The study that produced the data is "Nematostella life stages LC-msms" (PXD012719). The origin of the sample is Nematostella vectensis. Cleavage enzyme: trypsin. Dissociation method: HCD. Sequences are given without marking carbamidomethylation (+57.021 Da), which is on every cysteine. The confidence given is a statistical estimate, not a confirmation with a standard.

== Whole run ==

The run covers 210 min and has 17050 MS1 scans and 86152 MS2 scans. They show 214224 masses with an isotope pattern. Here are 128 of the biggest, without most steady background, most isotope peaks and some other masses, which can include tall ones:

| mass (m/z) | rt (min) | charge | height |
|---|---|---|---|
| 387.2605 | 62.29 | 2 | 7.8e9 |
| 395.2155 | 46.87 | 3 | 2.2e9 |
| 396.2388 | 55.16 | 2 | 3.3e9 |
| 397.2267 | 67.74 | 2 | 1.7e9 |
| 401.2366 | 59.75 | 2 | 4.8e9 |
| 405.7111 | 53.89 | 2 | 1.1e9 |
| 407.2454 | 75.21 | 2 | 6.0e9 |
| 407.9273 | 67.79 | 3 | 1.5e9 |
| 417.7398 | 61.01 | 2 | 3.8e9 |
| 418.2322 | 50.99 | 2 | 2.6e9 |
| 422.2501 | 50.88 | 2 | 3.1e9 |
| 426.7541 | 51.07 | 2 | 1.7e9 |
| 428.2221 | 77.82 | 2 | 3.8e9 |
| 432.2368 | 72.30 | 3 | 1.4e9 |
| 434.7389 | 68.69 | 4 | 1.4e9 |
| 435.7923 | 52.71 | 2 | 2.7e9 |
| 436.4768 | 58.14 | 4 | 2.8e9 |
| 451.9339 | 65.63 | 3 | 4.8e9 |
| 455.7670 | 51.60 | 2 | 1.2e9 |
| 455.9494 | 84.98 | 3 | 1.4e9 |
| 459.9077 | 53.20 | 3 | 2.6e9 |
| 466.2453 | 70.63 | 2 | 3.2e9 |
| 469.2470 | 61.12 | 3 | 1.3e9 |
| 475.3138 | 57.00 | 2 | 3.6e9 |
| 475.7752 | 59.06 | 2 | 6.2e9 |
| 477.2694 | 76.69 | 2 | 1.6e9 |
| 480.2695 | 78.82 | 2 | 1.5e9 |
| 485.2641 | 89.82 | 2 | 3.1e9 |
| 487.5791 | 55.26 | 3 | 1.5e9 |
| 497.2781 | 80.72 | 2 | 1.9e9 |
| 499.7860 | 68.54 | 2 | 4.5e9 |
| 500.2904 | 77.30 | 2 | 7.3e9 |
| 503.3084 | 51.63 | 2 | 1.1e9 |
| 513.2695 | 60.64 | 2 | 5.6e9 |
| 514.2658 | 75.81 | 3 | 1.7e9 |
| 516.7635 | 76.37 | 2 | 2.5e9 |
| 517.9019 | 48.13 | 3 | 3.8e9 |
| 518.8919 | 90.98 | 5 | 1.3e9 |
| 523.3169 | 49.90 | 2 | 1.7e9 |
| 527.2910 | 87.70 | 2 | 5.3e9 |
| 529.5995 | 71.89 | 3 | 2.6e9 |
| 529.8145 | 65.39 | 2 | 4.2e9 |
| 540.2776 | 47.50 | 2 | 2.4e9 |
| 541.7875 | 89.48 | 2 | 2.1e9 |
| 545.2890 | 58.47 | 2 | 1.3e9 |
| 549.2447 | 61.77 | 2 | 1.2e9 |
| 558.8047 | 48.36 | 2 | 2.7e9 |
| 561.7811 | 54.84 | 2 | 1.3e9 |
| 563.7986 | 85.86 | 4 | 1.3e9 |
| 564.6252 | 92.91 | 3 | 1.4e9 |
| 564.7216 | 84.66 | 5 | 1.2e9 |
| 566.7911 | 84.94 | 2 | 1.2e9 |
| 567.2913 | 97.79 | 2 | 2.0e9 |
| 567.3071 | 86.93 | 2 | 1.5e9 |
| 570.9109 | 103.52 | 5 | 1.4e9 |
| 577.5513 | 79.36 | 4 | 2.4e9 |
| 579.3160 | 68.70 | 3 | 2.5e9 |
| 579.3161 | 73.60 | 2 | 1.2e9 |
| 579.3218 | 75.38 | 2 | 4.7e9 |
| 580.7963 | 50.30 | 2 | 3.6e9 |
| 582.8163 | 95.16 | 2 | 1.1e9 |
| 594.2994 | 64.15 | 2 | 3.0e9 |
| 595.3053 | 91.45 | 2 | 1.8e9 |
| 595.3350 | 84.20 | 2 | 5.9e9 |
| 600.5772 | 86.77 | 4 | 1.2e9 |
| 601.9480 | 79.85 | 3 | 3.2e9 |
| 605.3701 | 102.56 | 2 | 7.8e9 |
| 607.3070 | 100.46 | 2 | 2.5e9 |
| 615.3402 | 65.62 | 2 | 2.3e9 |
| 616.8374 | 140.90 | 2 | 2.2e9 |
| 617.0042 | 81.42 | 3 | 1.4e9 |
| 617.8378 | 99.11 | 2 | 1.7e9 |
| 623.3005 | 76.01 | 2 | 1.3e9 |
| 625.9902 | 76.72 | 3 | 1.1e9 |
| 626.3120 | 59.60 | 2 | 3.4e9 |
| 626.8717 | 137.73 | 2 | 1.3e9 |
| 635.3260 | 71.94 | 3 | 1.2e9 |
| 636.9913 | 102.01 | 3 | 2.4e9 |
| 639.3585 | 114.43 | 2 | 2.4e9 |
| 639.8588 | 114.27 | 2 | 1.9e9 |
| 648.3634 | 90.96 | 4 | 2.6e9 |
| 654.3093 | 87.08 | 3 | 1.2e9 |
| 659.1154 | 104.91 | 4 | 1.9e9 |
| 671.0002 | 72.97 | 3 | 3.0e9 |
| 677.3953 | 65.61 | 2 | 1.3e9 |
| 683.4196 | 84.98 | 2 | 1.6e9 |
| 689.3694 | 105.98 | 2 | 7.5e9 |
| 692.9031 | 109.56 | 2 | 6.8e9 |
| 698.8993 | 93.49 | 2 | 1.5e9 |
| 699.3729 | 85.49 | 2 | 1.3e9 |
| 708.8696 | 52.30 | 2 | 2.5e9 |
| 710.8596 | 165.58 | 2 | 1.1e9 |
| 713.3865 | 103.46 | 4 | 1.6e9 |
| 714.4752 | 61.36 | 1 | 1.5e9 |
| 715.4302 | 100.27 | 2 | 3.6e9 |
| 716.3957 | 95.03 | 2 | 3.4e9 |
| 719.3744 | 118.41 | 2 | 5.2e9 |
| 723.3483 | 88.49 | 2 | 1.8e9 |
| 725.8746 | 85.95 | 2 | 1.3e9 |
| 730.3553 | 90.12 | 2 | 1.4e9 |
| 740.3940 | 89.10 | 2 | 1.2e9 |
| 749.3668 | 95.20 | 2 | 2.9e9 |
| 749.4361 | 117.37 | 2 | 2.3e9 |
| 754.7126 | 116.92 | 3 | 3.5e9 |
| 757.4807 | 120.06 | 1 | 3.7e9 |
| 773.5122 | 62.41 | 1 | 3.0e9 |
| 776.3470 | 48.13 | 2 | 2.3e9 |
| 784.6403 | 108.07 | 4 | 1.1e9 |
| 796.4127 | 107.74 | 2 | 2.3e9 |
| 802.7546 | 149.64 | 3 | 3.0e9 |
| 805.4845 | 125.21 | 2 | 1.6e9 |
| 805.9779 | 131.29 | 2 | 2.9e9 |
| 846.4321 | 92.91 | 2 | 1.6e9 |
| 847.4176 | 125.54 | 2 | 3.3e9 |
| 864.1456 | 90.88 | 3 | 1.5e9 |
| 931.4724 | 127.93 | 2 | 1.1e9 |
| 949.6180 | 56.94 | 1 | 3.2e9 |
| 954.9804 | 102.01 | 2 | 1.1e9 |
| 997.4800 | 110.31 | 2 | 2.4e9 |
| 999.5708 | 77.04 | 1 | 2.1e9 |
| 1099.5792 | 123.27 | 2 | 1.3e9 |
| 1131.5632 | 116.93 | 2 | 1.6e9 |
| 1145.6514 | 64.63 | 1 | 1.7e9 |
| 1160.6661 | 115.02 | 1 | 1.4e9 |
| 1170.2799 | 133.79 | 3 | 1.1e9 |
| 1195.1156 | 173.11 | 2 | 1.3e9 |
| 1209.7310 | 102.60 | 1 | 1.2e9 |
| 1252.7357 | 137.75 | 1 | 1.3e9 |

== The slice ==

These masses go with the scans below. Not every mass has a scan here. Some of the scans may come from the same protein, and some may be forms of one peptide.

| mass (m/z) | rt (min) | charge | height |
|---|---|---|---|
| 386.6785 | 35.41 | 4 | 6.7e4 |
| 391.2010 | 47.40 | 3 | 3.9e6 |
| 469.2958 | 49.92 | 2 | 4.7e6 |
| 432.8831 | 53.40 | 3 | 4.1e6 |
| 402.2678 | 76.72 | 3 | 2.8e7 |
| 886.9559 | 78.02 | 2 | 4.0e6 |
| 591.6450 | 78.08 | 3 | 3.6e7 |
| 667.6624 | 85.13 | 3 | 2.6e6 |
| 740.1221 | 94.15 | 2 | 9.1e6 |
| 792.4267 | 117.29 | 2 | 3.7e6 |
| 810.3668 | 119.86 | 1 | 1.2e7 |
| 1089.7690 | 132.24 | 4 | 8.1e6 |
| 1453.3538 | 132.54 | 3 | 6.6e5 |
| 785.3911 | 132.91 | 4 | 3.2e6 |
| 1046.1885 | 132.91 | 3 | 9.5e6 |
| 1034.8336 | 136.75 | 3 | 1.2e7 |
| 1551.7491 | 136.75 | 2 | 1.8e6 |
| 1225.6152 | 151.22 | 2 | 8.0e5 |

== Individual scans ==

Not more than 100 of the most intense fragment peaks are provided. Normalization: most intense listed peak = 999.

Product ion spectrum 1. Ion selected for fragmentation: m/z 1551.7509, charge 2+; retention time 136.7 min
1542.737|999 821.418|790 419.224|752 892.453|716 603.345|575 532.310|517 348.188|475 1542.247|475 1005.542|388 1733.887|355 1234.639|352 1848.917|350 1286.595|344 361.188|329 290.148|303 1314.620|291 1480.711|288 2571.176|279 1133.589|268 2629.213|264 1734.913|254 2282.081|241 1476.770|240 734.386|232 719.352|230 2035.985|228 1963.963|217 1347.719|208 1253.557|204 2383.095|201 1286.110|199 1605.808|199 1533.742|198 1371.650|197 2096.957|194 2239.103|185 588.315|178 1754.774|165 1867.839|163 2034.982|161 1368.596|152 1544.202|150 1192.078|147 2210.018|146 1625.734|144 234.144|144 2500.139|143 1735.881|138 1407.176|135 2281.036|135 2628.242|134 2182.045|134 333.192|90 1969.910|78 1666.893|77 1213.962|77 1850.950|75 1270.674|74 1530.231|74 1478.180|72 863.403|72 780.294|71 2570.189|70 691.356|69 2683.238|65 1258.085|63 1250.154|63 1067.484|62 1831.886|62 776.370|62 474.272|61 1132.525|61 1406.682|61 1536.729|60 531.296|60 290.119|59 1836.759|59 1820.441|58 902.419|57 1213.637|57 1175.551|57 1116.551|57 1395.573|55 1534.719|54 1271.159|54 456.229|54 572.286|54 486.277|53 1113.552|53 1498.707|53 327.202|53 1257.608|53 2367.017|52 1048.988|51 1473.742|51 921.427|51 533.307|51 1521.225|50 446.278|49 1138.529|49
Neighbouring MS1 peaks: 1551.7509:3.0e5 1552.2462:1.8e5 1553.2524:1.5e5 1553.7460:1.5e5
Likeliest peptide: AAFALGGMGSGFADDKEELTQLASMALANSK isolated at M+1, 99%
From: Multifunctional protein CAD (NEMVEDRAFT_v1g189113, A7SF31)
Labelled peaks: y2 at 234.144 | b3 at 290.148 | a4 at 333.192 | y3 at 348.188 | b4 at 361.188 | y4 at 419.224 | a5 at 446.278 | b5 at 474.272 | b6 at 531.296 | y5 at 532.310 | b7 at 588.315 | y6 at 603.345 | a8 at 691.356 | b8 at 719.352 | y7 at 734.386 | b9 at 776.370 | y8 at 821.418 | b10 at 863.403 | y9 at 892.453 | b11-H2O at 902.419 | y10 at 1005.542 | b21++ at 1048.988 | b12 at 1067.484 | y11-NH3 at 1116.551 | b23-NH3++ at 1132.525 | y11 at 1133.589 | b13 at 1138.529 | b24-H2O++ at 1175.551 | y23++ at 1192.078 | y12 at 1234.639 | b14 at 1253.557 | y24++ at 1257.608 | y25++ at 1286.110 | y26++ at 1314.620 | y13 at 1347.719 | b15 at 1368.596 | y28++ at 1406.682 | y28++ isotope at 1407.176 | y14 at 1476.770 | b30++ at 1478.180 | parent-H2O++ at 1542.247 | parent-NH3++ at 1542.737 | y15 at 1605.808 | b17 at 1625.734 | y16 at 1733.887 | b18 at 1754.774 | y17-NH3 at 1831.886 | y17 at 1848.917 | b19 at 1867.839 | y18 at 1963.963 | y19 at 2034.982 | y19 isotope at 2035.985 | b21 at 2096.957 | y20 at 2182.045 | b22 at 2210.018 | y21 at 2239.103 | b23 at 2281.036 | b26 at 2570.189 | y25 at 2571.176 | y26 at 2628.242 | b27 at 2683.238

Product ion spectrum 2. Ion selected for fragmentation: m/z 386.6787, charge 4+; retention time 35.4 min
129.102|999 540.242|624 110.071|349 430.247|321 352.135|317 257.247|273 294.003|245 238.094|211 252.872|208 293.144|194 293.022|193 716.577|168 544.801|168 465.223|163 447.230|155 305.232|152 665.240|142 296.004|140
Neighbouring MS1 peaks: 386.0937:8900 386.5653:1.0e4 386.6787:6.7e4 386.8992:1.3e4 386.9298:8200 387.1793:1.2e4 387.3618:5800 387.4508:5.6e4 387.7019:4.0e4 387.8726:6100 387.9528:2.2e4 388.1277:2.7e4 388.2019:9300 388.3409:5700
Likeliest peptide: (carb)-GHNIPCTHHGTNR, 30% or another sequence or form, 70%
From: Multifunctional protein CAD (NEMVEDRAFT_v1g189113, A7SF31), if the peptide is right
Labelled peaks: imm H at 110.071 | b2 at 238.094 | b3 at 352.135 | y4 at 447.230 | b4 at 465.223 | y9++ at 540.242

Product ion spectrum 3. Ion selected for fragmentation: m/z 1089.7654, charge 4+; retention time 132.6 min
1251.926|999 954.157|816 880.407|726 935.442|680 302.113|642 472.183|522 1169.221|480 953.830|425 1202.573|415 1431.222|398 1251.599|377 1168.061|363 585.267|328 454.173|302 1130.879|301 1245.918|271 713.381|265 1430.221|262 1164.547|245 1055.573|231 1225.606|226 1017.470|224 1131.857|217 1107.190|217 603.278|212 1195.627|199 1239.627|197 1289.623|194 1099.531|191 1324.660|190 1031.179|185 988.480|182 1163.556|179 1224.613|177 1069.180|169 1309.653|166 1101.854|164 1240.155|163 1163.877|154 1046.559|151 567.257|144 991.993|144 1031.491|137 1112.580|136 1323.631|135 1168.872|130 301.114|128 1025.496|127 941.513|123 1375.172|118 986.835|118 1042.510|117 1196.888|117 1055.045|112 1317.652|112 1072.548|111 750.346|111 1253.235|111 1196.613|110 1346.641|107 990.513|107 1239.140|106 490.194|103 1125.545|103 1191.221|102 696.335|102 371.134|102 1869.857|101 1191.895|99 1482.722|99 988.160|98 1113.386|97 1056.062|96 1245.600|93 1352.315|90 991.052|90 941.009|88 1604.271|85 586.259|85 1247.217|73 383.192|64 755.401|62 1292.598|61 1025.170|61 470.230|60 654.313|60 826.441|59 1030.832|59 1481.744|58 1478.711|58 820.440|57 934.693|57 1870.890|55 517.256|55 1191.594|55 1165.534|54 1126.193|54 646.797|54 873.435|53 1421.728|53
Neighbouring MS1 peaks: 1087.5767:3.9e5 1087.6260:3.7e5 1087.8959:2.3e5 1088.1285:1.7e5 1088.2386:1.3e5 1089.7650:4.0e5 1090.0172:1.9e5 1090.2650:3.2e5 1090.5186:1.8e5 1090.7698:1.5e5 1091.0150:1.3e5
Likeliest peptide: DWSTLFTNANDQTNEGIIHNTLPFFSVQFHPEHMGGPR isolated at M+1, 85% or another sequence or form, 15%
From: Multifunctional protein CAD (NEMVEDRAFT_v1g189113, A7SF31)
Labelled peaks: internal AND at 301.114 | b2 at 302.113 | b3-H2O at 371.134 | b4-H2O at 472.183 | b4 at 490.194 | y5 at 517.256 | b5-H2O at 585.267 | b5 at 603.278 | y11++ at 646.797 | y6 at 654.313 | y12++ at 696.335 | b6 at 750.346 | y23+++ at 873.435 | y8 at 880.407 | y16++ at 935.442 | y26+++ at 988.160 | y17++ at 991.993 | y9 at 1017.470 | y27+++ at 1030.832 | y18++ at 1042.510 | y28+++ at 1069.180 | y19++ at 1099.531 | y29+++ at 1107.190 | y30+++ at 1130.879 | y10 at 1164.547 | y20++ at 1168.061 | y31+++ at 1168.872 | y32+++ at 1202.573 | y21++ at 1224.613 | y33+++ at 1251.599 | y33+++ isotope at 1251.926 | y11 at 1292.598 | y23++ at 1309.653 | y25++ at 1431.222 | y13 at 1478.711 | y26++ at 1481.744 | b26++ at 1482.722 | y16 at 1869.857

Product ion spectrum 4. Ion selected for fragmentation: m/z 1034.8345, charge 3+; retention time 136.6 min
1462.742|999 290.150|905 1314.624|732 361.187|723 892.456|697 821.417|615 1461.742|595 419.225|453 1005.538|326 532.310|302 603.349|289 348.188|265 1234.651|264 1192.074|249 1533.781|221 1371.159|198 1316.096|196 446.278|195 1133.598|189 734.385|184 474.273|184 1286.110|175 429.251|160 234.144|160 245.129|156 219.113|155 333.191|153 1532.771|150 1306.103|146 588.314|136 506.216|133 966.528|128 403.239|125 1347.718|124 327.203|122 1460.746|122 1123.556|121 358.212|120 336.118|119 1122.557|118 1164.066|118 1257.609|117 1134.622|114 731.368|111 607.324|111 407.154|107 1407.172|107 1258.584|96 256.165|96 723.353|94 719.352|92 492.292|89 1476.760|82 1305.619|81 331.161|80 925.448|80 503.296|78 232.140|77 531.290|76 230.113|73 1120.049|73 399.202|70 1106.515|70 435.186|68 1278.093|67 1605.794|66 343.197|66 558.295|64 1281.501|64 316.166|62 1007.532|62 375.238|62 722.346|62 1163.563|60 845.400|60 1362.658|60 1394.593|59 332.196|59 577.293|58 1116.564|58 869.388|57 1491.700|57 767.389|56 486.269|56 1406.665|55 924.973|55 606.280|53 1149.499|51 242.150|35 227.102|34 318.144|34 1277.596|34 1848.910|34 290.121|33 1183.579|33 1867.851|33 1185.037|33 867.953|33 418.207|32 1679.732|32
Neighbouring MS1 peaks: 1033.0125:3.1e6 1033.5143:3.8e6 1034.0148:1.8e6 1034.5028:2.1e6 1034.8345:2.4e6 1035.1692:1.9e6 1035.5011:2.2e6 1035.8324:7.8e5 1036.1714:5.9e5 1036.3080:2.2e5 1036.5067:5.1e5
Likeliest peptide: AAFALGGMGSGFADDKEELTQLASMALANSK isolated at M+1, 99%
From: Multifunctional protein CAD (NEMVEDRAFT_v1g189113, A7SF31)
Labelled peaks: internal AF at 219.113 | internal TQ at 230.113 | y2 at 234.144 | internal QL at 242.150 | internal ALA at 256.165 | b3 at 290.150 | y3-NH3 at 331.161 | internal FAL at 332.196 | a4 at 333.191 | internal LTQ at 343.197 | y3 at 348.188 | b4 at 361.187 | y4 at 419.225 | a5 at 446.278 | b5 at 474.273 | a6 at 503.296 | b6 at 531.290 | y5 at 532.310 | y11-H2O++ at 558.295 | b7 at 588.314 | y6 at 603.349 | b8 at 719.352 | y7 at 734.385 | y8 at 821.417 | b10-H2O at 845.400 | b18-NH3++ at 869.388 | y9 at 892.456 | y17++ at 924.973 | y10 at 1005.538 | y11-NH3 at 1116.564 | y21++ at 1120.049 | y11 at 1133.598 | y22++ at 1163.563 | y22++ isotope at 1164.066 | y23-NH3++ at 1183.579 | y23++ at 1192.074 | y12 at 1234.651 | y24++ at 1257.609 | y25-NH3++ at 1277.596 | y25-NH3++ isotope at 1278.093 | y25++ at 1286.110 | y26-H2O++ at 1305.619 | y26-NH3++ at 1306.103 | y26++ at 1314.624 | y13 at 1347.718 | y27-NH3++ at 1362.658 | y27++ at 1371.159 | y28++ at 1406.665 | y28++ isotope at 1407.172 | y14 at 1476.760 | y15 at 1605.794 | y17 at 1848.910 | b19 at 1867.851

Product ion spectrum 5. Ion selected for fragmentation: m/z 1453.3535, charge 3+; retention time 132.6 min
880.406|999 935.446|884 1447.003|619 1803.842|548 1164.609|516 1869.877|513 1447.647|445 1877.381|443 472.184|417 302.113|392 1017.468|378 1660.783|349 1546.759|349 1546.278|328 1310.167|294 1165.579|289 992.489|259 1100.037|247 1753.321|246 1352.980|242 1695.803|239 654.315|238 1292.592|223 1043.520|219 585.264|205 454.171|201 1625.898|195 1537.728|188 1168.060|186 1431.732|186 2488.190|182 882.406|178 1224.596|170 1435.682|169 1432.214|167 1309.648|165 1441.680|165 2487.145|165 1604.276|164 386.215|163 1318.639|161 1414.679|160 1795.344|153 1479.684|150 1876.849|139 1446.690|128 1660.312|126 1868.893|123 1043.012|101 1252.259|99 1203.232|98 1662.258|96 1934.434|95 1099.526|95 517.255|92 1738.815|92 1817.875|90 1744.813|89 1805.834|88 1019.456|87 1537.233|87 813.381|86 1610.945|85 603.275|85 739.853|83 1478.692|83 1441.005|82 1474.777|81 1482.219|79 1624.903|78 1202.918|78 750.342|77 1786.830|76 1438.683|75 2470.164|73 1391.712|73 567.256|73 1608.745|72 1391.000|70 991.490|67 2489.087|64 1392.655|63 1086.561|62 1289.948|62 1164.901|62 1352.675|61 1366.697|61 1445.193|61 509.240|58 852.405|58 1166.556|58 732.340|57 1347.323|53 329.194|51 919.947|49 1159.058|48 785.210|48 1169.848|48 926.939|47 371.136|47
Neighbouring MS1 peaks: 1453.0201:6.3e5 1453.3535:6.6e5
Likeliest peptide: DWSTLFTNANDQTN(deam)EGIIHNTLPFFSVQFHPEHMGGPR isolated at M+2, 55% or DWSTLFTN(deam)ANDQTNEGIIHNTLPFFSVQFHPEHMGGPR isolated at M+2, 25% or DWSTLFTNAN(deam)DQTNEGIIHNTLPFFSVQFHPEHMGGPR isolated at M+2, 10% or another sequence or form, 10%
From: Multifunctional protein CAD (NEMVEDRAFT_v1g189113, A7SF31)
Labelled peaks for the first candidate: b2 at 302.113 | y3 at 329.194 | b3-H2O at 371.136 | y4 at 386.215 | b4-H2O at 472.184 | y9++ at 509.240 | y5 at 517.255 | b5-H2O at 585.264 | b5 at 603.275 | y6 at 654.315 | b6-H2O at 732.340 | y13++ at 739.853 | b6 at 750.342 | y14++ at 813.381 | y8 at 880.406 | y16-NH3++ at 926.939 | y16++ at 935.446 | y9 at 1017.468 | b9-NH3 at 1019.456 | y19++ at 1099.526 | y19++ isotope at 1100.037 | y20-H2O++ at 1159.058 | y20++ at 1168.060 | y21++ at 1224.596 | y11 at 1292.592 | y23++ at 1309.648 | parent-H2O+++ at 1446.690 | parent-NH3+++ at 1447.003 | y13 at 1478.692 | y13 isotope at 1479.684 | y26++ at 1482.219 | y27-H2O++ at 1537.233 | y27-NH3++ at 1537.728 | y14-NH3 at 1608.745 | y29++ at 1660.783 | b30++ at 1738.815 | y31-NH3++ at 1744.813 | y31++ at 1753.321 | y32-NH3++ at 1795.344 | y32++ at 1803.842 | y16 at 1869.877 | y33++ at 1877.381 | b22 at 2487.145

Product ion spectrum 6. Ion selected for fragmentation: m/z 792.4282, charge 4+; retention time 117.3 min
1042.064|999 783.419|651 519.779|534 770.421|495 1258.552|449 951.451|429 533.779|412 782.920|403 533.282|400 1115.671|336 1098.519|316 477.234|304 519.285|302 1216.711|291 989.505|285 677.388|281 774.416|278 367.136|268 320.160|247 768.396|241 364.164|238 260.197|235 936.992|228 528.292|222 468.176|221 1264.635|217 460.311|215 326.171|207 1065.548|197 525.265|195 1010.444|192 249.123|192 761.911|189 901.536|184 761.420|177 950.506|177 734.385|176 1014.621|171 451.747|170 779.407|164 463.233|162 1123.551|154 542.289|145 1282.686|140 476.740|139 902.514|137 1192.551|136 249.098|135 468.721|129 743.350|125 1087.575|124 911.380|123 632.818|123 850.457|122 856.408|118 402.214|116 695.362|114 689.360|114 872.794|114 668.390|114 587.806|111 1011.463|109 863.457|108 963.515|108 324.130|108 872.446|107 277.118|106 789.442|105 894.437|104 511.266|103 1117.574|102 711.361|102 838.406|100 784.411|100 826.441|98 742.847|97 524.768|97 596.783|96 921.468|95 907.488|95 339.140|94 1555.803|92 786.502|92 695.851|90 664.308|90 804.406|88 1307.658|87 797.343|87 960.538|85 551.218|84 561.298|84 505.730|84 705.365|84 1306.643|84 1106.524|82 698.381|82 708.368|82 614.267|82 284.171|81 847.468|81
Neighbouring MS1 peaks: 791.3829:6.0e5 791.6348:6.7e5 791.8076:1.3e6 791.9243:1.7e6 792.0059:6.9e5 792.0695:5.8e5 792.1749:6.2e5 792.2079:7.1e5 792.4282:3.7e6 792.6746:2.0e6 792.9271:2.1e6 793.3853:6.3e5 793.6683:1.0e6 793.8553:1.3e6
Likeliest peptide: QHIHDKNPIPLFGICLGHQLLSLAVGCK isolated at M+1, 90%
From: Multifunctional protein CAD (NEMVEDRAFT_v1g189113, A7SF31)
Labelled peaks: b2-NH3 at 249.098 | y3 at 364.164 | y4 at 463.233 | b8-H2O++ at 476.740 | b8-NH3++ at 477.234 | b9-H2O++ at 533.282 | b9-NH3++ at 533.779 | b9++ at 542.289 | b5-NH3 at 614.267 | y7 at 734.385 | y15-NH3++ at 826.441 | y8 at 847.468 | b7-NH3 at 856.408 | y16++ at 863.457 | y17++ at 936.992 | y19++ at 1042.064 | b9-H2O at 1065.548 | y12 at 1282.686 | y14 at 1555.803

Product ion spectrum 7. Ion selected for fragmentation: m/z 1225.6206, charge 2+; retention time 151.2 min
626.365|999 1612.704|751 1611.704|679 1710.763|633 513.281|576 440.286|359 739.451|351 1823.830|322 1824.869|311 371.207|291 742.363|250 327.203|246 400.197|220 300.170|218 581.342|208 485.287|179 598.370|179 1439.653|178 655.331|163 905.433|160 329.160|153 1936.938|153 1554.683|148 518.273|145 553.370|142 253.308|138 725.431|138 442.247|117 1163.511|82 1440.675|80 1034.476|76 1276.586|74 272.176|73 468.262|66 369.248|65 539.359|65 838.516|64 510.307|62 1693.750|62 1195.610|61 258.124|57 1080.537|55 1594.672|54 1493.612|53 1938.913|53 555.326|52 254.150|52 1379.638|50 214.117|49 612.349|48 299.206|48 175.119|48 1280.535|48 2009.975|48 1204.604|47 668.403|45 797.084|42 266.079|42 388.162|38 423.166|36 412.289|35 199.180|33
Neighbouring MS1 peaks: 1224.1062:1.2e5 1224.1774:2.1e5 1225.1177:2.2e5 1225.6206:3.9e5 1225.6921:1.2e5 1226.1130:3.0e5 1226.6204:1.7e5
Likeliest peptide: IWAAALIVGDYIEEYSHWNAK isolated at M+1, 99%
From: Multifunctional protein CAD (NEMVEDRAFT_v1g189113, A7SF31)
Labelled peaks: internal AAA at 214.117 | internal WA at 258.124 | a2 at 272.176 | b2 at 300.170 | internal AAAL at 327.203 | internal WAA at 329.160 | internal AALI at 369.248 | b3 at 371.207 | internal YSH at 388.162 | internal WAAA at 400.197 | b4 at 442.247 | a5 at 485.287 | b5 at 513.281 | y4 at 518.273 | a6 at 598.370 | b6 at 626.365 | y5 at 655.331 | b7 at 739.451 | y6 at 742.363 | b8 at 838.516 | y7 at 905.433 | y8 at 1034.476 | y9 at 1163.511 | y10 at 1276.586 | y11 at 1439.653 | y12 at 1554.683 | y13-NH3 at 1594.672 | y13 at 1611.704 | y13 isotope at 1612.704 | y14-NH3 at 1693.750 | y14 at 1710.763 | y16 at 1936.938

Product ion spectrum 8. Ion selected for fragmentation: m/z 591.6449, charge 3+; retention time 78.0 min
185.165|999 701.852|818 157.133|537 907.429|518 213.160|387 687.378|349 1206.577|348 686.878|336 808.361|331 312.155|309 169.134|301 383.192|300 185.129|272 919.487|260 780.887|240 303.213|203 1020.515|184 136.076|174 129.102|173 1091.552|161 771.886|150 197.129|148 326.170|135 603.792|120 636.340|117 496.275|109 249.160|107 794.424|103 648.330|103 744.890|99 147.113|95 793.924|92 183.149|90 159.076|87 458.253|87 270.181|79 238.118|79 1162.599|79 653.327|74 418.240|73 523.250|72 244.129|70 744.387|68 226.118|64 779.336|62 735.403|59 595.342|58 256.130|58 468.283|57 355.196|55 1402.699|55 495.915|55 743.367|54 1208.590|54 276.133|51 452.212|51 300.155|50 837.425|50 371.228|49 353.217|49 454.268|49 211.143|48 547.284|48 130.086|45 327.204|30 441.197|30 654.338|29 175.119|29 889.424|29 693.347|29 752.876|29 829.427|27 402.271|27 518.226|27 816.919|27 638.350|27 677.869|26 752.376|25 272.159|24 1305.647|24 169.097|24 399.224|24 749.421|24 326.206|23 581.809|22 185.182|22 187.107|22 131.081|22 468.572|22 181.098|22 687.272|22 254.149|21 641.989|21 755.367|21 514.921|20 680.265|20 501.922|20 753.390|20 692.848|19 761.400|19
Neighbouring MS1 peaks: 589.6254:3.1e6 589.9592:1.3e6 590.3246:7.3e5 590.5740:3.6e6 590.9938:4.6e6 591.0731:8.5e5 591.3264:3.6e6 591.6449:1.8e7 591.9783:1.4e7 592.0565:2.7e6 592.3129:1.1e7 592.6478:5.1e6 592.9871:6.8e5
Likeliest peptide: VLGTPVDAIVCTEDRK, 99%
From: Multifunctional protein CAD (NEMVEDRAFT_v1g189113, A7SF31)
Labelled peaks: y1-H2O at 129.102 | y1-NH3 at 130.086 | internal GT-CO at 131.081 | y1 at 147.113 | internal AI-CO at 157.133 | internal GT at 159.076 | internal PV-CO at 169.134 | internal AI at 185.129 | a2 at 185.165 | internal PV at 197.129 | b2 at 213.160 | internal GTP-H2O at 238.118 | internal LGT-H2O at 254.149 | internal GTP at 256.130 | b3 at 270.181 | internal LGT at 272.159 | internal DAI at 300.155 | y2 at 303.213 | internal PVD at 312.155 | b4-H2O at 353.217 | internal GTPV at 355.196 | b4 at 371.228 | internal PVDA at 383.192 | internal VDAI at 399.224 | y3 at 418.240 | b5 at 468.283 | internal PVDAI at 496.275 | y13+++ at 501.922 | y4 at 547.284 | internal PVDAIV at 595.342 | y10++ at 603.792 | y5 at 648.330 | y11++ at 653.327 | y12-H2O++ at 692.848 | y12-H2O++ isotope at 693.347 | y12++ at 701.852 | b8-H2O at 735.403 | y13-H2O++ at 743.367 | y13++ at 752.376 | y13++ isotope at 752.876 | y14-H2O++ at 771.886 | y14++ at 780.887 | y6 at 808.361 | y15++ at 837.425 | y7-H2O at 889.424 | y7 at 907.429 | y8 at 1020.515 | y9 at 1091.552 | y10 at 1206.577 | y11 at 1305.647 | y12 at 1402.699

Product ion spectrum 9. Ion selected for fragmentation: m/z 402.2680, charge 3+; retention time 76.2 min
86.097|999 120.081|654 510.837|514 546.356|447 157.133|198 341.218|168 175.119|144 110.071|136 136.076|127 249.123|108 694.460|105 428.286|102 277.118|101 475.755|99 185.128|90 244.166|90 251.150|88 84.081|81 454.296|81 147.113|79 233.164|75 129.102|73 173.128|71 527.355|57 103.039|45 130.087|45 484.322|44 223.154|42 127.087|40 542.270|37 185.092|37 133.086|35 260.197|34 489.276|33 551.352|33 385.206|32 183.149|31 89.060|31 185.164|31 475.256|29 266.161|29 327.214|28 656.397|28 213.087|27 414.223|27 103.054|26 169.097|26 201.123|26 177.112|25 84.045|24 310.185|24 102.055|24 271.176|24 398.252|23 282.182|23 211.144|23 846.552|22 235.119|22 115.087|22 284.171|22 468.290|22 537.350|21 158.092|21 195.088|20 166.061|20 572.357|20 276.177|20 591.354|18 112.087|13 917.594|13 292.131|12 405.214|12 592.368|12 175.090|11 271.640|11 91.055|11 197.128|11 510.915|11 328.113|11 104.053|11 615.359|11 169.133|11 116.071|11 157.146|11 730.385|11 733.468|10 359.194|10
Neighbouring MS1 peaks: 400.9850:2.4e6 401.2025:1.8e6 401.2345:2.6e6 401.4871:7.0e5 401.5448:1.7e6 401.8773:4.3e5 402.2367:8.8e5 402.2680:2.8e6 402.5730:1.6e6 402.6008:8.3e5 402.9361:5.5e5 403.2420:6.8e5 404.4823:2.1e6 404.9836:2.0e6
Likeliest peptide: LALGRPLPVLR, 99%
From: Multifunctional protein CAD (NEMVEDRAFT_v1g189113, A7SF31)
Labelled peaks: imm L/I at 86.097 | imm R-NH3 at 112.087 | a2 at 157.133 | y1-NH3 at 158.092 | internal PV-CO at 169.133 | y1 at 175.119 | internal PL-CO at 183.149 | b2 at 185.128 | internal PV at 197.128 | internal PL at 211.144 | y2-NH3 at 271.176 | internal LGR at 327.214 | internal ALGR at 398.252 | y8++ at 454.296 | y4 at 484.322 | y9++ at 510.837 | y10++ at 546.356 | b6-NH3 at 591.354 | y6 at 694.460 | b9 at 917.594

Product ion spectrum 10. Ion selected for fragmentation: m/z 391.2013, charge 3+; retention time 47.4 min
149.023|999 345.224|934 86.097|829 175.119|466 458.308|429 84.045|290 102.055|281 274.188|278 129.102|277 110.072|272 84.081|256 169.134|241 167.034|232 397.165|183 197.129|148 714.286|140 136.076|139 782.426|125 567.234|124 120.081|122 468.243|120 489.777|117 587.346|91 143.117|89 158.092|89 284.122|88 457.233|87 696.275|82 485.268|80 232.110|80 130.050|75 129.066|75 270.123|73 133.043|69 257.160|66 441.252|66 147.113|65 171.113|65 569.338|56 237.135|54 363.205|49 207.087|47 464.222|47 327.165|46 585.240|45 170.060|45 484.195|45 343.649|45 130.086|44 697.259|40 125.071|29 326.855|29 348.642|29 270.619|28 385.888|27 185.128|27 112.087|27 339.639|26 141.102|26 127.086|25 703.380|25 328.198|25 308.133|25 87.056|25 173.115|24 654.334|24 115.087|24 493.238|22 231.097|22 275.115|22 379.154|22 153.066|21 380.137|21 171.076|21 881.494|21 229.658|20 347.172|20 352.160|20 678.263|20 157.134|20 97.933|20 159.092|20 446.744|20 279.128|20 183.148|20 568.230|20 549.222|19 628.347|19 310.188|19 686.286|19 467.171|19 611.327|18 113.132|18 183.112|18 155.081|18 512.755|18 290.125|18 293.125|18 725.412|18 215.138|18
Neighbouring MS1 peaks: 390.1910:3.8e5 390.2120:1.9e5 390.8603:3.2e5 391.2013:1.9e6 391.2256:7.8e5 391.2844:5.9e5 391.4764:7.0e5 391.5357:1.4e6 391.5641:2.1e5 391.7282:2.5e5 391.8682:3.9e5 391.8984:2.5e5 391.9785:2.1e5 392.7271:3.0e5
Likeliest peptide: CVHSTELAVR, 99%
From: Multifunctional protein CAD (NEMVEDRAFT_v1g189113, A7SF31)
Labelled peaks: imm E-H2O at 84.045 | imm L/I at 86.097 | imm E at 102.055 | imm H at 110.072 | imm R-NH3 at 112.087 | a1 at 133.043 | internal AV-CO at 143.117 | internal LA-CO at 157.134 | y1-NH3 at 158.092 | internal AV at 171.113 | y3++ at 173.115 | y1 at 175.119 | internal LA at 185.128 | y4++ at 229.658 | internal TE at 231.097 | a2 at 232.110 | internal VH at 237.135 | y2-NH3 at 257.160 | y2 at 274.188 | b5-H2O++ at 284.122 | b5++ at 293.125 | y3-NH3 at 328.198 | y3 at 345.224 | b6-H2O++ at 348.642 | b3-H2O at 379.154 | b3 at 397.165 | y4 at 458.308 | b4 at 484.195 | b5-H2O at 567.234 | y5-H2O at 569.338 | b5 at 585.240 | y5 at 587.346 | b6-H2O at 696.275 | b6 at 714.286

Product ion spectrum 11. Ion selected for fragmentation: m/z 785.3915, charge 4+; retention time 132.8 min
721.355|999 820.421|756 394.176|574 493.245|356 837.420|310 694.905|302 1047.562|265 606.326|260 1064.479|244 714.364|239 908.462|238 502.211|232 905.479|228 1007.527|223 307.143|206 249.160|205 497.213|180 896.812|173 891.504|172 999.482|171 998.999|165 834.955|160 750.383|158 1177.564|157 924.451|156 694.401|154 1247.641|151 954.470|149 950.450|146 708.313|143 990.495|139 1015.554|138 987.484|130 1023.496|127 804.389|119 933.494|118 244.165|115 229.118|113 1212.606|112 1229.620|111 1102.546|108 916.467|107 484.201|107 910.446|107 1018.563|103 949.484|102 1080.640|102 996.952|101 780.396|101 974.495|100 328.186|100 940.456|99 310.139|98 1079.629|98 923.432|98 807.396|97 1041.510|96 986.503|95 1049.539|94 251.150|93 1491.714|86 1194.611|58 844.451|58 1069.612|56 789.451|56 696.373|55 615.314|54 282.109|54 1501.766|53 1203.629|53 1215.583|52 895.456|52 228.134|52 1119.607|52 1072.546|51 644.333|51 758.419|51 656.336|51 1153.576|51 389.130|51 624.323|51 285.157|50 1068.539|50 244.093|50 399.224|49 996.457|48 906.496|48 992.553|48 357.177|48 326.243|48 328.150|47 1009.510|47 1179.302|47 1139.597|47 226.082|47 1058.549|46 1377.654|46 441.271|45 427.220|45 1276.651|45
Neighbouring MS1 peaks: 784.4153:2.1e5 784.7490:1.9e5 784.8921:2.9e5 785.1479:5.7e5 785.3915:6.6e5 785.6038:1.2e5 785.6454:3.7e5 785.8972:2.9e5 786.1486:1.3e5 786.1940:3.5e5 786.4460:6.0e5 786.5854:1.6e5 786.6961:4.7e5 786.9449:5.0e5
Likeliest peptide: IVIDGTDPETVPFHDPNLEN(deam)LVDIVSCK isolated at M+1, 40% or IVIDGTDPETVPFHDPN(deam)LENLVDIVSCK isolated at M+1, 25% or IVIDGTDPETVPFHDPNLENLVDIVSCK isolated at M+2, 20%
Either deamidation, or the instrument picked a heavier isotope.
From: Multifunctional protein CAD (NEMVEDRAFT_v1g189113, A7SF31)
Labelled peaks for the first candidate: y2 at 307.143 | internal PET-H2O at 310.139 | b3 at 326.243 | internal PET at 328.150 | internal VID at 328.186 | internal NLE at 357.177 | internal DGTD at 389.130 | y3 at 394.176 | internal PETV at 427.220 | b4 at 441.271 | y4 at 493.245 | internal PFHD at 497.213 | y5 at 606.326 | internal PFHDPN at 708.313 | b7 at 714.364 | y6 at 721.355 | y7 at 820.421 | y8-NH3 at 916.467 | b17++ at 924.451 | y8 at 933.494 | b9 at 940.456 | y17-H2O++ at 990.495 | y17++ at 999.482 | b10-H2O at 1023.496 | b10 at 1041.510 | y10 at 1177.564 | y21++ at 1212.606 | y13 at 1501.766

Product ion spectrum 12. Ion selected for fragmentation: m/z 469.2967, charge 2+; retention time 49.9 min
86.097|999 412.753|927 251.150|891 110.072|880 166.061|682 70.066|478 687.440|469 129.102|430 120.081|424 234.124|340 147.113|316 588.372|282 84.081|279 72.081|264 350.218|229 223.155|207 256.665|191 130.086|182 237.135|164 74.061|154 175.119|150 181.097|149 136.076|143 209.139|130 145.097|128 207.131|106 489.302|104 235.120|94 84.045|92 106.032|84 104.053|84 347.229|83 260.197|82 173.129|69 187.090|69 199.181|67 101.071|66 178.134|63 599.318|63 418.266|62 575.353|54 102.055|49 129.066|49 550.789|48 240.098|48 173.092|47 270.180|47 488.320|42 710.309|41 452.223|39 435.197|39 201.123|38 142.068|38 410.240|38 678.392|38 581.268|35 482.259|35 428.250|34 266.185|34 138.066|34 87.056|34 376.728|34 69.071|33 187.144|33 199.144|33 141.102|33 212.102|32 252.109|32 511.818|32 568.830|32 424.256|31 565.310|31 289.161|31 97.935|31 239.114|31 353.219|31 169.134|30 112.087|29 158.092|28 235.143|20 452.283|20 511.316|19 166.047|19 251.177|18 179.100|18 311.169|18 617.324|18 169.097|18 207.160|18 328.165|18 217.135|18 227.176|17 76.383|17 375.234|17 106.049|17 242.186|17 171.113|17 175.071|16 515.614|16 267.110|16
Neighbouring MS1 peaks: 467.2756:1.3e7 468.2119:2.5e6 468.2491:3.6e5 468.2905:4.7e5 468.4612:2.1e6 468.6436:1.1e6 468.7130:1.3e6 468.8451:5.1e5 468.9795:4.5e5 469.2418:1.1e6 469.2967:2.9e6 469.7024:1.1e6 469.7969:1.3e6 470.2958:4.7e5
Likeliest peptide: IHVVAASLK, 99%
From: Multifunctional protein CAD (NEMVEDRAFT_v1g189113, A7SF31)
Labelled peaks: imm V at 72.081 | imm K-NH3 at 84.081 | imm L/I at 86.097 | imm H at 110.072 | y1-H2O at 129.102 | y1-NH3 at 130.086 | y1 at 147.113 | internal VA at 171.113 | internal VV at 199.144 | y4-NH3++ at 201.123 | internal HV-CO at 209.139 | a2 at 223.155 | internal HV at 237.135 | y2-H2O at 242.186 | b2 at 251.150 | y2 at 260.197 | internal VVA at 270.180 | y3 at 347.229 | b3 at 350.218 | y8++ at 412.753 | y4 at 418.266 | y5 at 489.302 | y6 at 588.372 | b7 at 678.392 | y7 at 687.440

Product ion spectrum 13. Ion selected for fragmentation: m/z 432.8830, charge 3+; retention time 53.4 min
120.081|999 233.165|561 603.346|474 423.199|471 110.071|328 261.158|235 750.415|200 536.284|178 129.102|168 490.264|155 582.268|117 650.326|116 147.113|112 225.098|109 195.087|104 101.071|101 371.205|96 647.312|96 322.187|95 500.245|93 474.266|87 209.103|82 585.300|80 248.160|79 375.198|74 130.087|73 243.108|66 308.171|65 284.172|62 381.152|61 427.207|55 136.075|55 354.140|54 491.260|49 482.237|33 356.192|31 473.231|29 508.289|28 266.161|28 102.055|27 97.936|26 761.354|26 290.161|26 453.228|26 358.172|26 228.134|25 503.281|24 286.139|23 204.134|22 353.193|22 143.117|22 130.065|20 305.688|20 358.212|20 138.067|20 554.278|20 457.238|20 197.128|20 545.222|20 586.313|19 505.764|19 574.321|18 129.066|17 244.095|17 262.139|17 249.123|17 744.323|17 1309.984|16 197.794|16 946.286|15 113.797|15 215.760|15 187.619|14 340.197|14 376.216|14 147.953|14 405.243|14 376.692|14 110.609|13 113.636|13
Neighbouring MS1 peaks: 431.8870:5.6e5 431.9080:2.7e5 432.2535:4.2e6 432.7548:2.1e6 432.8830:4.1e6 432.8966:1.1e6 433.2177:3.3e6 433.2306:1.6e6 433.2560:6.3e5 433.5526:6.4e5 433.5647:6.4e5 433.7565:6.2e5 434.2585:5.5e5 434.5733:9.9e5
Likeliest peptide: HGLDLNFESHK, 99%
From: Multifunctional protein CAD (NEMVEDRAFT_v1g189113, A7SF31)
Labelled peaks: imm E at 102.055 | imm H at 110.071 | imm F at 120.081 | y1-H2O at 129.102 | y1-NH3 at 130.087 | y1 at 147.113 | b2 at 195.087 | internal SH at 225.098 | internal LN at 228.134 | y2-H2O at 266.161 | y2 at 284.172 | internal GLD at 286.139 | b3-H2O at 290.161 | b3 at 308.171 | y3-H2O at 353.193 | internal ESH at 354.140 | y3 at 371.205 | b4 at 423.199 | parent-NH3+++ at 427.207 | y4-H2O at 482.237 | y4 at 500.245 | a5 at 508.289 | b5 at 536.284 | y5 at 647.312 | b6 at 650.326 | y6-NH3 at 744.323 | y6 at 761.354
Probable co-eluting peptide: AHIMEIQVNGGK (3+, m/z 432.90): y2 at 204.134 | b2 at 209.103 | y3 at 261.158 | b3 at 322.187 | y4 at 375.198 | b4 at 453.228 | y5 at 474.266 | b5 at 582.268

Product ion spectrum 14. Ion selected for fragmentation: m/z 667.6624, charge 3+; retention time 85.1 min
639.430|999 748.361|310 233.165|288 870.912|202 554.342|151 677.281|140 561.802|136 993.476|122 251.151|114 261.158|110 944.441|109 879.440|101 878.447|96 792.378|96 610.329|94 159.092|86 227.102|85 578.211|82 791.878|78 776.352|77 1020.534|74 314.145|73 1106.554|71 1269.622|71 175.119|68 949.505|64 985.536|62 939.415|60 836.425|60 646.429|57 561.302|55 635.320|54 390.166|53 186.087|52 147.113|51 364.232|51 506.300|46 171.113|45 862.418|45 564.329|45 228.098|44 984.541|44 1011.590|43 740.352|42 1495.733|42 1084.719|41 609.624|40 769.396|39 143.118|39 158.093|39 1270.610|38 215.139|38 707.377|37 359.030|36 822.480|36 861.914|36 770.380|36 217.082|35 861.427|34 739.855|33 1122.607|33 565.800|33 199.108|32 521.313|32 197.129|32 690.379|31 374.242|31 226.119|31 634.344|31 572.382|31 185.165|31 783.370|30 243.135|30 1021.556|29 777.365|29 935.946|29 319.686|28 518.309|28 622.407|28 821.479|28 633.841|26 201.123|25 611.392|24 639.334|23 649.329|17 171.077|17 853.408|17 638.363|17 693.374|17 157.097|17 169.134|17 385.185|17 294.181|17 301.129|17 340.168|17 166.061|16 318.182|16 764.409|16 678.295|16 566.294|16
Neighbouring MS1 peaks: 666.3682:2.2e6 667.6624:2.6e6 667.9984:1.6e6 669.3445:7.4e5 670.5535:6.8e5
Likeliest peptide: IFGTSPEYIDNAENRFK, 99%
From: Multifunctional protein CAD (NEMVEDRAFT_v1g189113, A7SF31)
Labelled peaks: y1 at 147.113 | a2 at 233.165 | b2 at 261.158 | y2 at 294.181 | b3 at 318.182 | internal PEY at 390.166 | y4 at 564.329 | y10++ at 635.320 | y5 at 693.374 | y12-NH3++ at 739.855 | y12-NH3++ isotope at 740.352 | y12++ at 748.361 | y6 at 764.409 | y13-NH3++ at 783.370 | y13++ at 791.878 | y13++ isotope at 792.378 | y7-NH3 at 861.427 | y15-H2O++ at 861.914 | y15-H2O++ isotope at 862.418 | y15++ at 870.912 | y7 at 878.447 | y16-NH3++ at 935.946 | y16++ at 944.441 | y8 at 993.476 | y9 at 1106.554 | y10 at 1269.622 | y12 at 1495.733

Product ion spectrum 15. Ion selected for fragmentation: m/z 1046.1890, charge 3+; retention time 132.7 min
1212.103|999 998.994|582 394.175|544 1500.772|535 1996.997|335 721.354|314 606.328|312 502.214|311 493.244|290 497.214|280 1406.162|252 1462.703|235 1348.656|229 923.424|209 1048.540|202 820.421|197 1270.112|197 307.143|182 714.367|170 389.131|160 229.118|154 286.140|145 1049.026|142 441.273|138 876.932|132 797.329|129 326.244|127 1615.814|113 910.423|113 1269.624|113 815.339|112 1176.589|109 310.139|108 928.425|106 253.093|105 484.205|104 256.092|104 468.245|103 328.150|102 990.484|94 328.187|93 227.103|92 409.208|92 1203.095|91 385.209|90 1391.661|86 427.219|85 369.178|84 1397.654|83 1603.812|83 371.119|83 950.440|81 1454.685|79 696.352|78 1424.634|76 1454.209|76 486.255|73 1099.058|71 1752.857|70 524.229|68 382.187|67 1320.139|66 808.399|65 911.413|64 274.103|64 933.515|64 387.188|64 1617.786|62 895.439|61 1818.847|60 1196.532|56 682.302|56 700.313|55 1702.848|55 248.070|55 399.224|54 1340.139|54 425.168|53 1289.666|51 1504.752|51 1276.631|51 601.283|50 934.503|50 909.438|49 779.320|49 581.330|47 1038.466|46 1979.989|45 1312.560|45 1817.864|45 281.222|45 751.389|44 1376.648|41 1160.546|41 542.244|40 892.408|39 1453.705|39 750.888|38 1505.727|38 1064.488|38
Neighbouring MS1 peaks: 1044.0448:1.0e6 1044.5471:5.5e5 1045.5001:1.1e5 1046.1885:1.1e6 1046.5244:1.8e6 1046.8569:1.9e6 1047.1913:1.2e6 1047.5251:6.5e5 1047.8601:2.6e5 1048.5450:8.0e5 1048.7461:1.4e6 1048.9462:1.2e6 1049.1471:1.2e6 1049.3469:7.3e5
Likeliest peptide: IVIDGTDPETVPFHDPNLENLVDIVSCK, 99%
From: Multifunctional protein CAD (NEMVEDRAFT_v1g189113, A7SF31)
Labelled peaks: internal PE at 227.103 | internal ID at 229.118 | internal SC at 248.070 | internal HD at 253.093 | internal DGT-H2O at 256.092 | internal DGT at 274.103 | internal IDG at 286.140 | y2 at 307.143 | internal PET-H2O at 310.139 | b3 at 326.244 | internal PET at 328.150 | internal VID at 328.187 | internal PFH at 382.187 | internal VIDG at 385.209 | internal IDGT at 387.188 | internal DGTD at 389.131 | y3 at 394.175 | internal PETV at 427.219 | b4 at 441.273 | y4 at 493.244 | internal PFHD at 497.214 | b6-H2O at 581.330 | y5 at 606.328 | b7-H2O at 696.352 | b7 at 714.367 | y6 at 721.354 | y13++ at 750.888 | y13++ isotope at 751.389 | y14++ at 808.399 | y7 at 820.421 | y15++ at 876.932 | y8 at 933.515 | y17-NH3++ at 990.484 | y17++ at 998.994 | y18++ at 1048.540 | y19++ at 1099.058 | y10 at 1176.589 | y21-H2O++ at 1203.095 | y21++ at 1212.103 | y22++ at 1269.624 | y11 at 1289.666 | y23++ at 1320.139 | y24-NH3++ at 1340.139 | y24++ at 1348.656 | y25-NH3++ at 1397.654 | y25++ at 1406.162 | y26-H2O++ at 1453.705 | y26-NH3++ at 1454.209 | y26++ at 1462.703 | y13 at 1500.772 | y14 at 1615.814 | y15 at 1752.857 | y17 at 1996.997

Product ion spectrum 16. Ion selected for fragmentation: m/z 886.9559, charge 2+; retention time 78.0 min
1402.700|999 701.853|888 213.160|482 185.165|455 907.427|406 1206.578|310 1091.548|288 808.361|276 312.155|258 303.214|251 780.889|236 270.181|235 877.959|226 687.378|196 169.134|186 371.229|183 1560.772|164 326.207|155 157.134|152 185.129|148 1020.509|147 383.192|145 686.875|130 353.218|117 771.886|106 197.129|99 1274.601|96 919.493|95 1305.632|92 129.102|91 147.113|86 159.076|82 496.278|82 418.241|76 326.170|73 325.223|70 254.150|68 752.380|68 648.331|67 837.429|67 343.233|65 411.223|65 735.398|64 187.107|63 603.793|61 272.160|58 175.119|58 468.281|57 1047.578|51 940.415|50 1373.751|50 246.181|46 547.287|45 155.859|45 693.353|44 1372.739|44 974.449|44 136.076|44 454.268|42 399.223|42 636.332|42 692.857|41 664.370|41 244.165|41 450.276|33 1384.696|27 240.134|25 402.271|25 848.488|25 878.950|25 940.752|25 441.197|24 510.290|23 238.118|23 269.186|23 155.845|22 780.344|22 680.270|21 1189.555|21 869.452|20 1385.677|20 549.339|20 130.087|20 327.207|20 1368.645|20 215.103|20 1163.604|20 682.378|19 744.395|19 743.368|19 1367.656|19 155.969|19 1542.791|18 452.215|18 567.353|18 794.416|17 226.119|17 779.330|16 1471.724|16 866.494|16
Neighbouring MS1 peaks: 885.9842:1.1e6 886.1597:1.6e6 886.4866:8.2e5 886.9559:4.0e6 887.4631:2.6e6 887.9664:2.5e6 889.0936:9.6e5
Same neutral mass as scan 8, in a different charge state and at about the same time. Recurring here: scan 8's y9, y10, y10++, y12, y12++, y13++, y14++ and y15++.
Likeliest peptide: VLGTPVDAIVCTEDRK, 90%
From: Multifunctional protein CAD (NEMVEDRAFT_v1g189113, A7SF31)
Labelled peaks: y1-H2O at 129.102 | y1-NH3 at 130.087 | y1 at 147.113 | internal AI-CO at 157.134 | internal GT at 159.076 | internal PV-CO at 169.134 | internal AI at 185.129 | a2 at 185.165 | internal VD-CO at 187.107 | internal PV at 197.129 | b2 at 213.160 | internal VD at 215.103 | internal LGT-H2O at 254.150 | b3 at 270.181 | internal LGT at 272.160 | y2 at 303.214 | internal PVD at 312.155 | a4 at 343.233 | b4-H2O at 353.218 | b4 at 371.229 | internal PVDA at 383.192 | internal VDAI at 399.223 | y3 at 418.241 | b5 at 468.281 | internal PVDAI at 496.278 | y4 at 547.287 | b6-H2O at 549.339 | b6 at 567.353 | y10++ at 603.793 | y5 at 648.331 | b7-H2O at 664.370 | b7 at 682.378 | y12++ at 701.853 | b8-H2O at 735.398 | y13-H2O++ at 743.368 | y13++ at 752.380 | y14-H2O++ at 771.886 | y14++ at 780.889 | y6 at 808.361 | y15++ at 837.429 | b9-H2O at 848.488 | b9 at 866.494 | parent-H2O++ at 877.959 | y7 at 907.427 | y8 at 1020.509 | y9 at 1091.548 | y10-NH3 at 1189.555 | y10 at 1206.578 | y12-H2O at 1384.696 | y12-NH3 at 1385.677 | y12 at 1402.700 | y14 at 1560.772

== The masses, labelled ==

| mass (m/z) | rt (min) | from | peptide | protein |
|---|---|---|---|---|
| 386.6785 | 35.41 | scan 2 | (carb)-GHNIPCTHHGTNR (only a guess) | Multifunctional protein CAD (A7SF31), if the peptide is right |
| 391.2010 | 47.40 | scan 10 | CVHSTELAVR | Multifunctional protein CAD (A7SF31) |
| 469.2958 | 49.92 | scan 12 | IHVVAASLK | Multifunctional protein CAD (A7SF31) |
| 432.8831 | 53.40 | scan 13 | HGLDLNFESHK | Multifunctional protein CAD (A7SF31) |
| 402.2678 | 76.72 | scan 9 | LALGRPLPVLR | Multifunctional protein CAD (A7SF31) |
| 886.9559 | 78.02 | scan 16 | VLGTPVDAIVCTEDRK | Multifunctional protein CAD (A7SF31) |
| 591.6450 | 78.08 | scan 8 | VLGTPVDAIVCTEDRK | Multifunctional protein CAD (A7SF31) |
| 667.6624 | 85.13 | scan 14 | IFGTSPEYIDNAENRFK | Multifunctional protein CAD (A7SF31) |
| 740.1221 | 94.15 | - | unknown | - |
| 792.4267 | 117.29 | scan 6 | QHIHDKNPIPLFGICLGHQLLSLAVGCK isolated at M+1 | Multifunctional protein CAD (A7SF31) |
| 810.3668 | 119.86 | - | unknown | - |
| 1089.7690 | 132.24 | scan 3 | DWSTLFTNANDQTNEGIIHNTLPFFSVQFHPEHMGGPR isolated at M+1 | Multifunctional protein CAD (A7SF31) |
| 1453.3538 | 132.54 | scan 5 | DWSTLFTNANDQTN(deam)EGIIHNTLPFFSVQFHPEHMGGPR isolated at M+2 (uncertain) | Multifunctional protein CAD (A7SF31) |
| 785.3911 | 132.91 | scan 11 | IVIDGTDPETVPFHDPNLEN(deam)LVDIVSCK isolated at M+1 (uncertain) | Multifunctional protein CAD (A7SF31) |
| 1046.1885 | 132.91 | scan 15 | IVIDGTDPETVPFHDPNLENLVDIVSCK | Multifunctional protein CAD (A7SF31) |
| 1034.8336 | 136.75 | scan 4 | AAFALGGMGSGFADDKEELTQLASMALANSK isolated at M+1 | Multifunctional protein CAD (A7SF31) |
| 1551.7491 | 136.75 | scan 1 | AAFALGGMGSGFADDKEELTQLASMALANSK isolated at M+1 | Multifunctional protein CAD (A7SF31) |
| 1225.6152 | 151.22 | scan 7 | IWAAALIVGDYIEEYSHWNAK isolated at M+1 | Multifunctional protein CAD (A7SF31) |

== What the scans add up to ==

- Scans 1, 3, 4, 5, 6, 7, 8, 9, 10, 11, 12, 13, 14, 15 and 16: 11 peptides of Multifunctional protein CAD (NEMVEDRAFT_v1g189113, A7SF31). These scans cover residues 70-101, 138-165, 242-269, 311-348, 502-517, 557-587, 710-720, 812-820, 883-892 and 1038-1054 of its 2213 residues. Scan 2 may belong here too.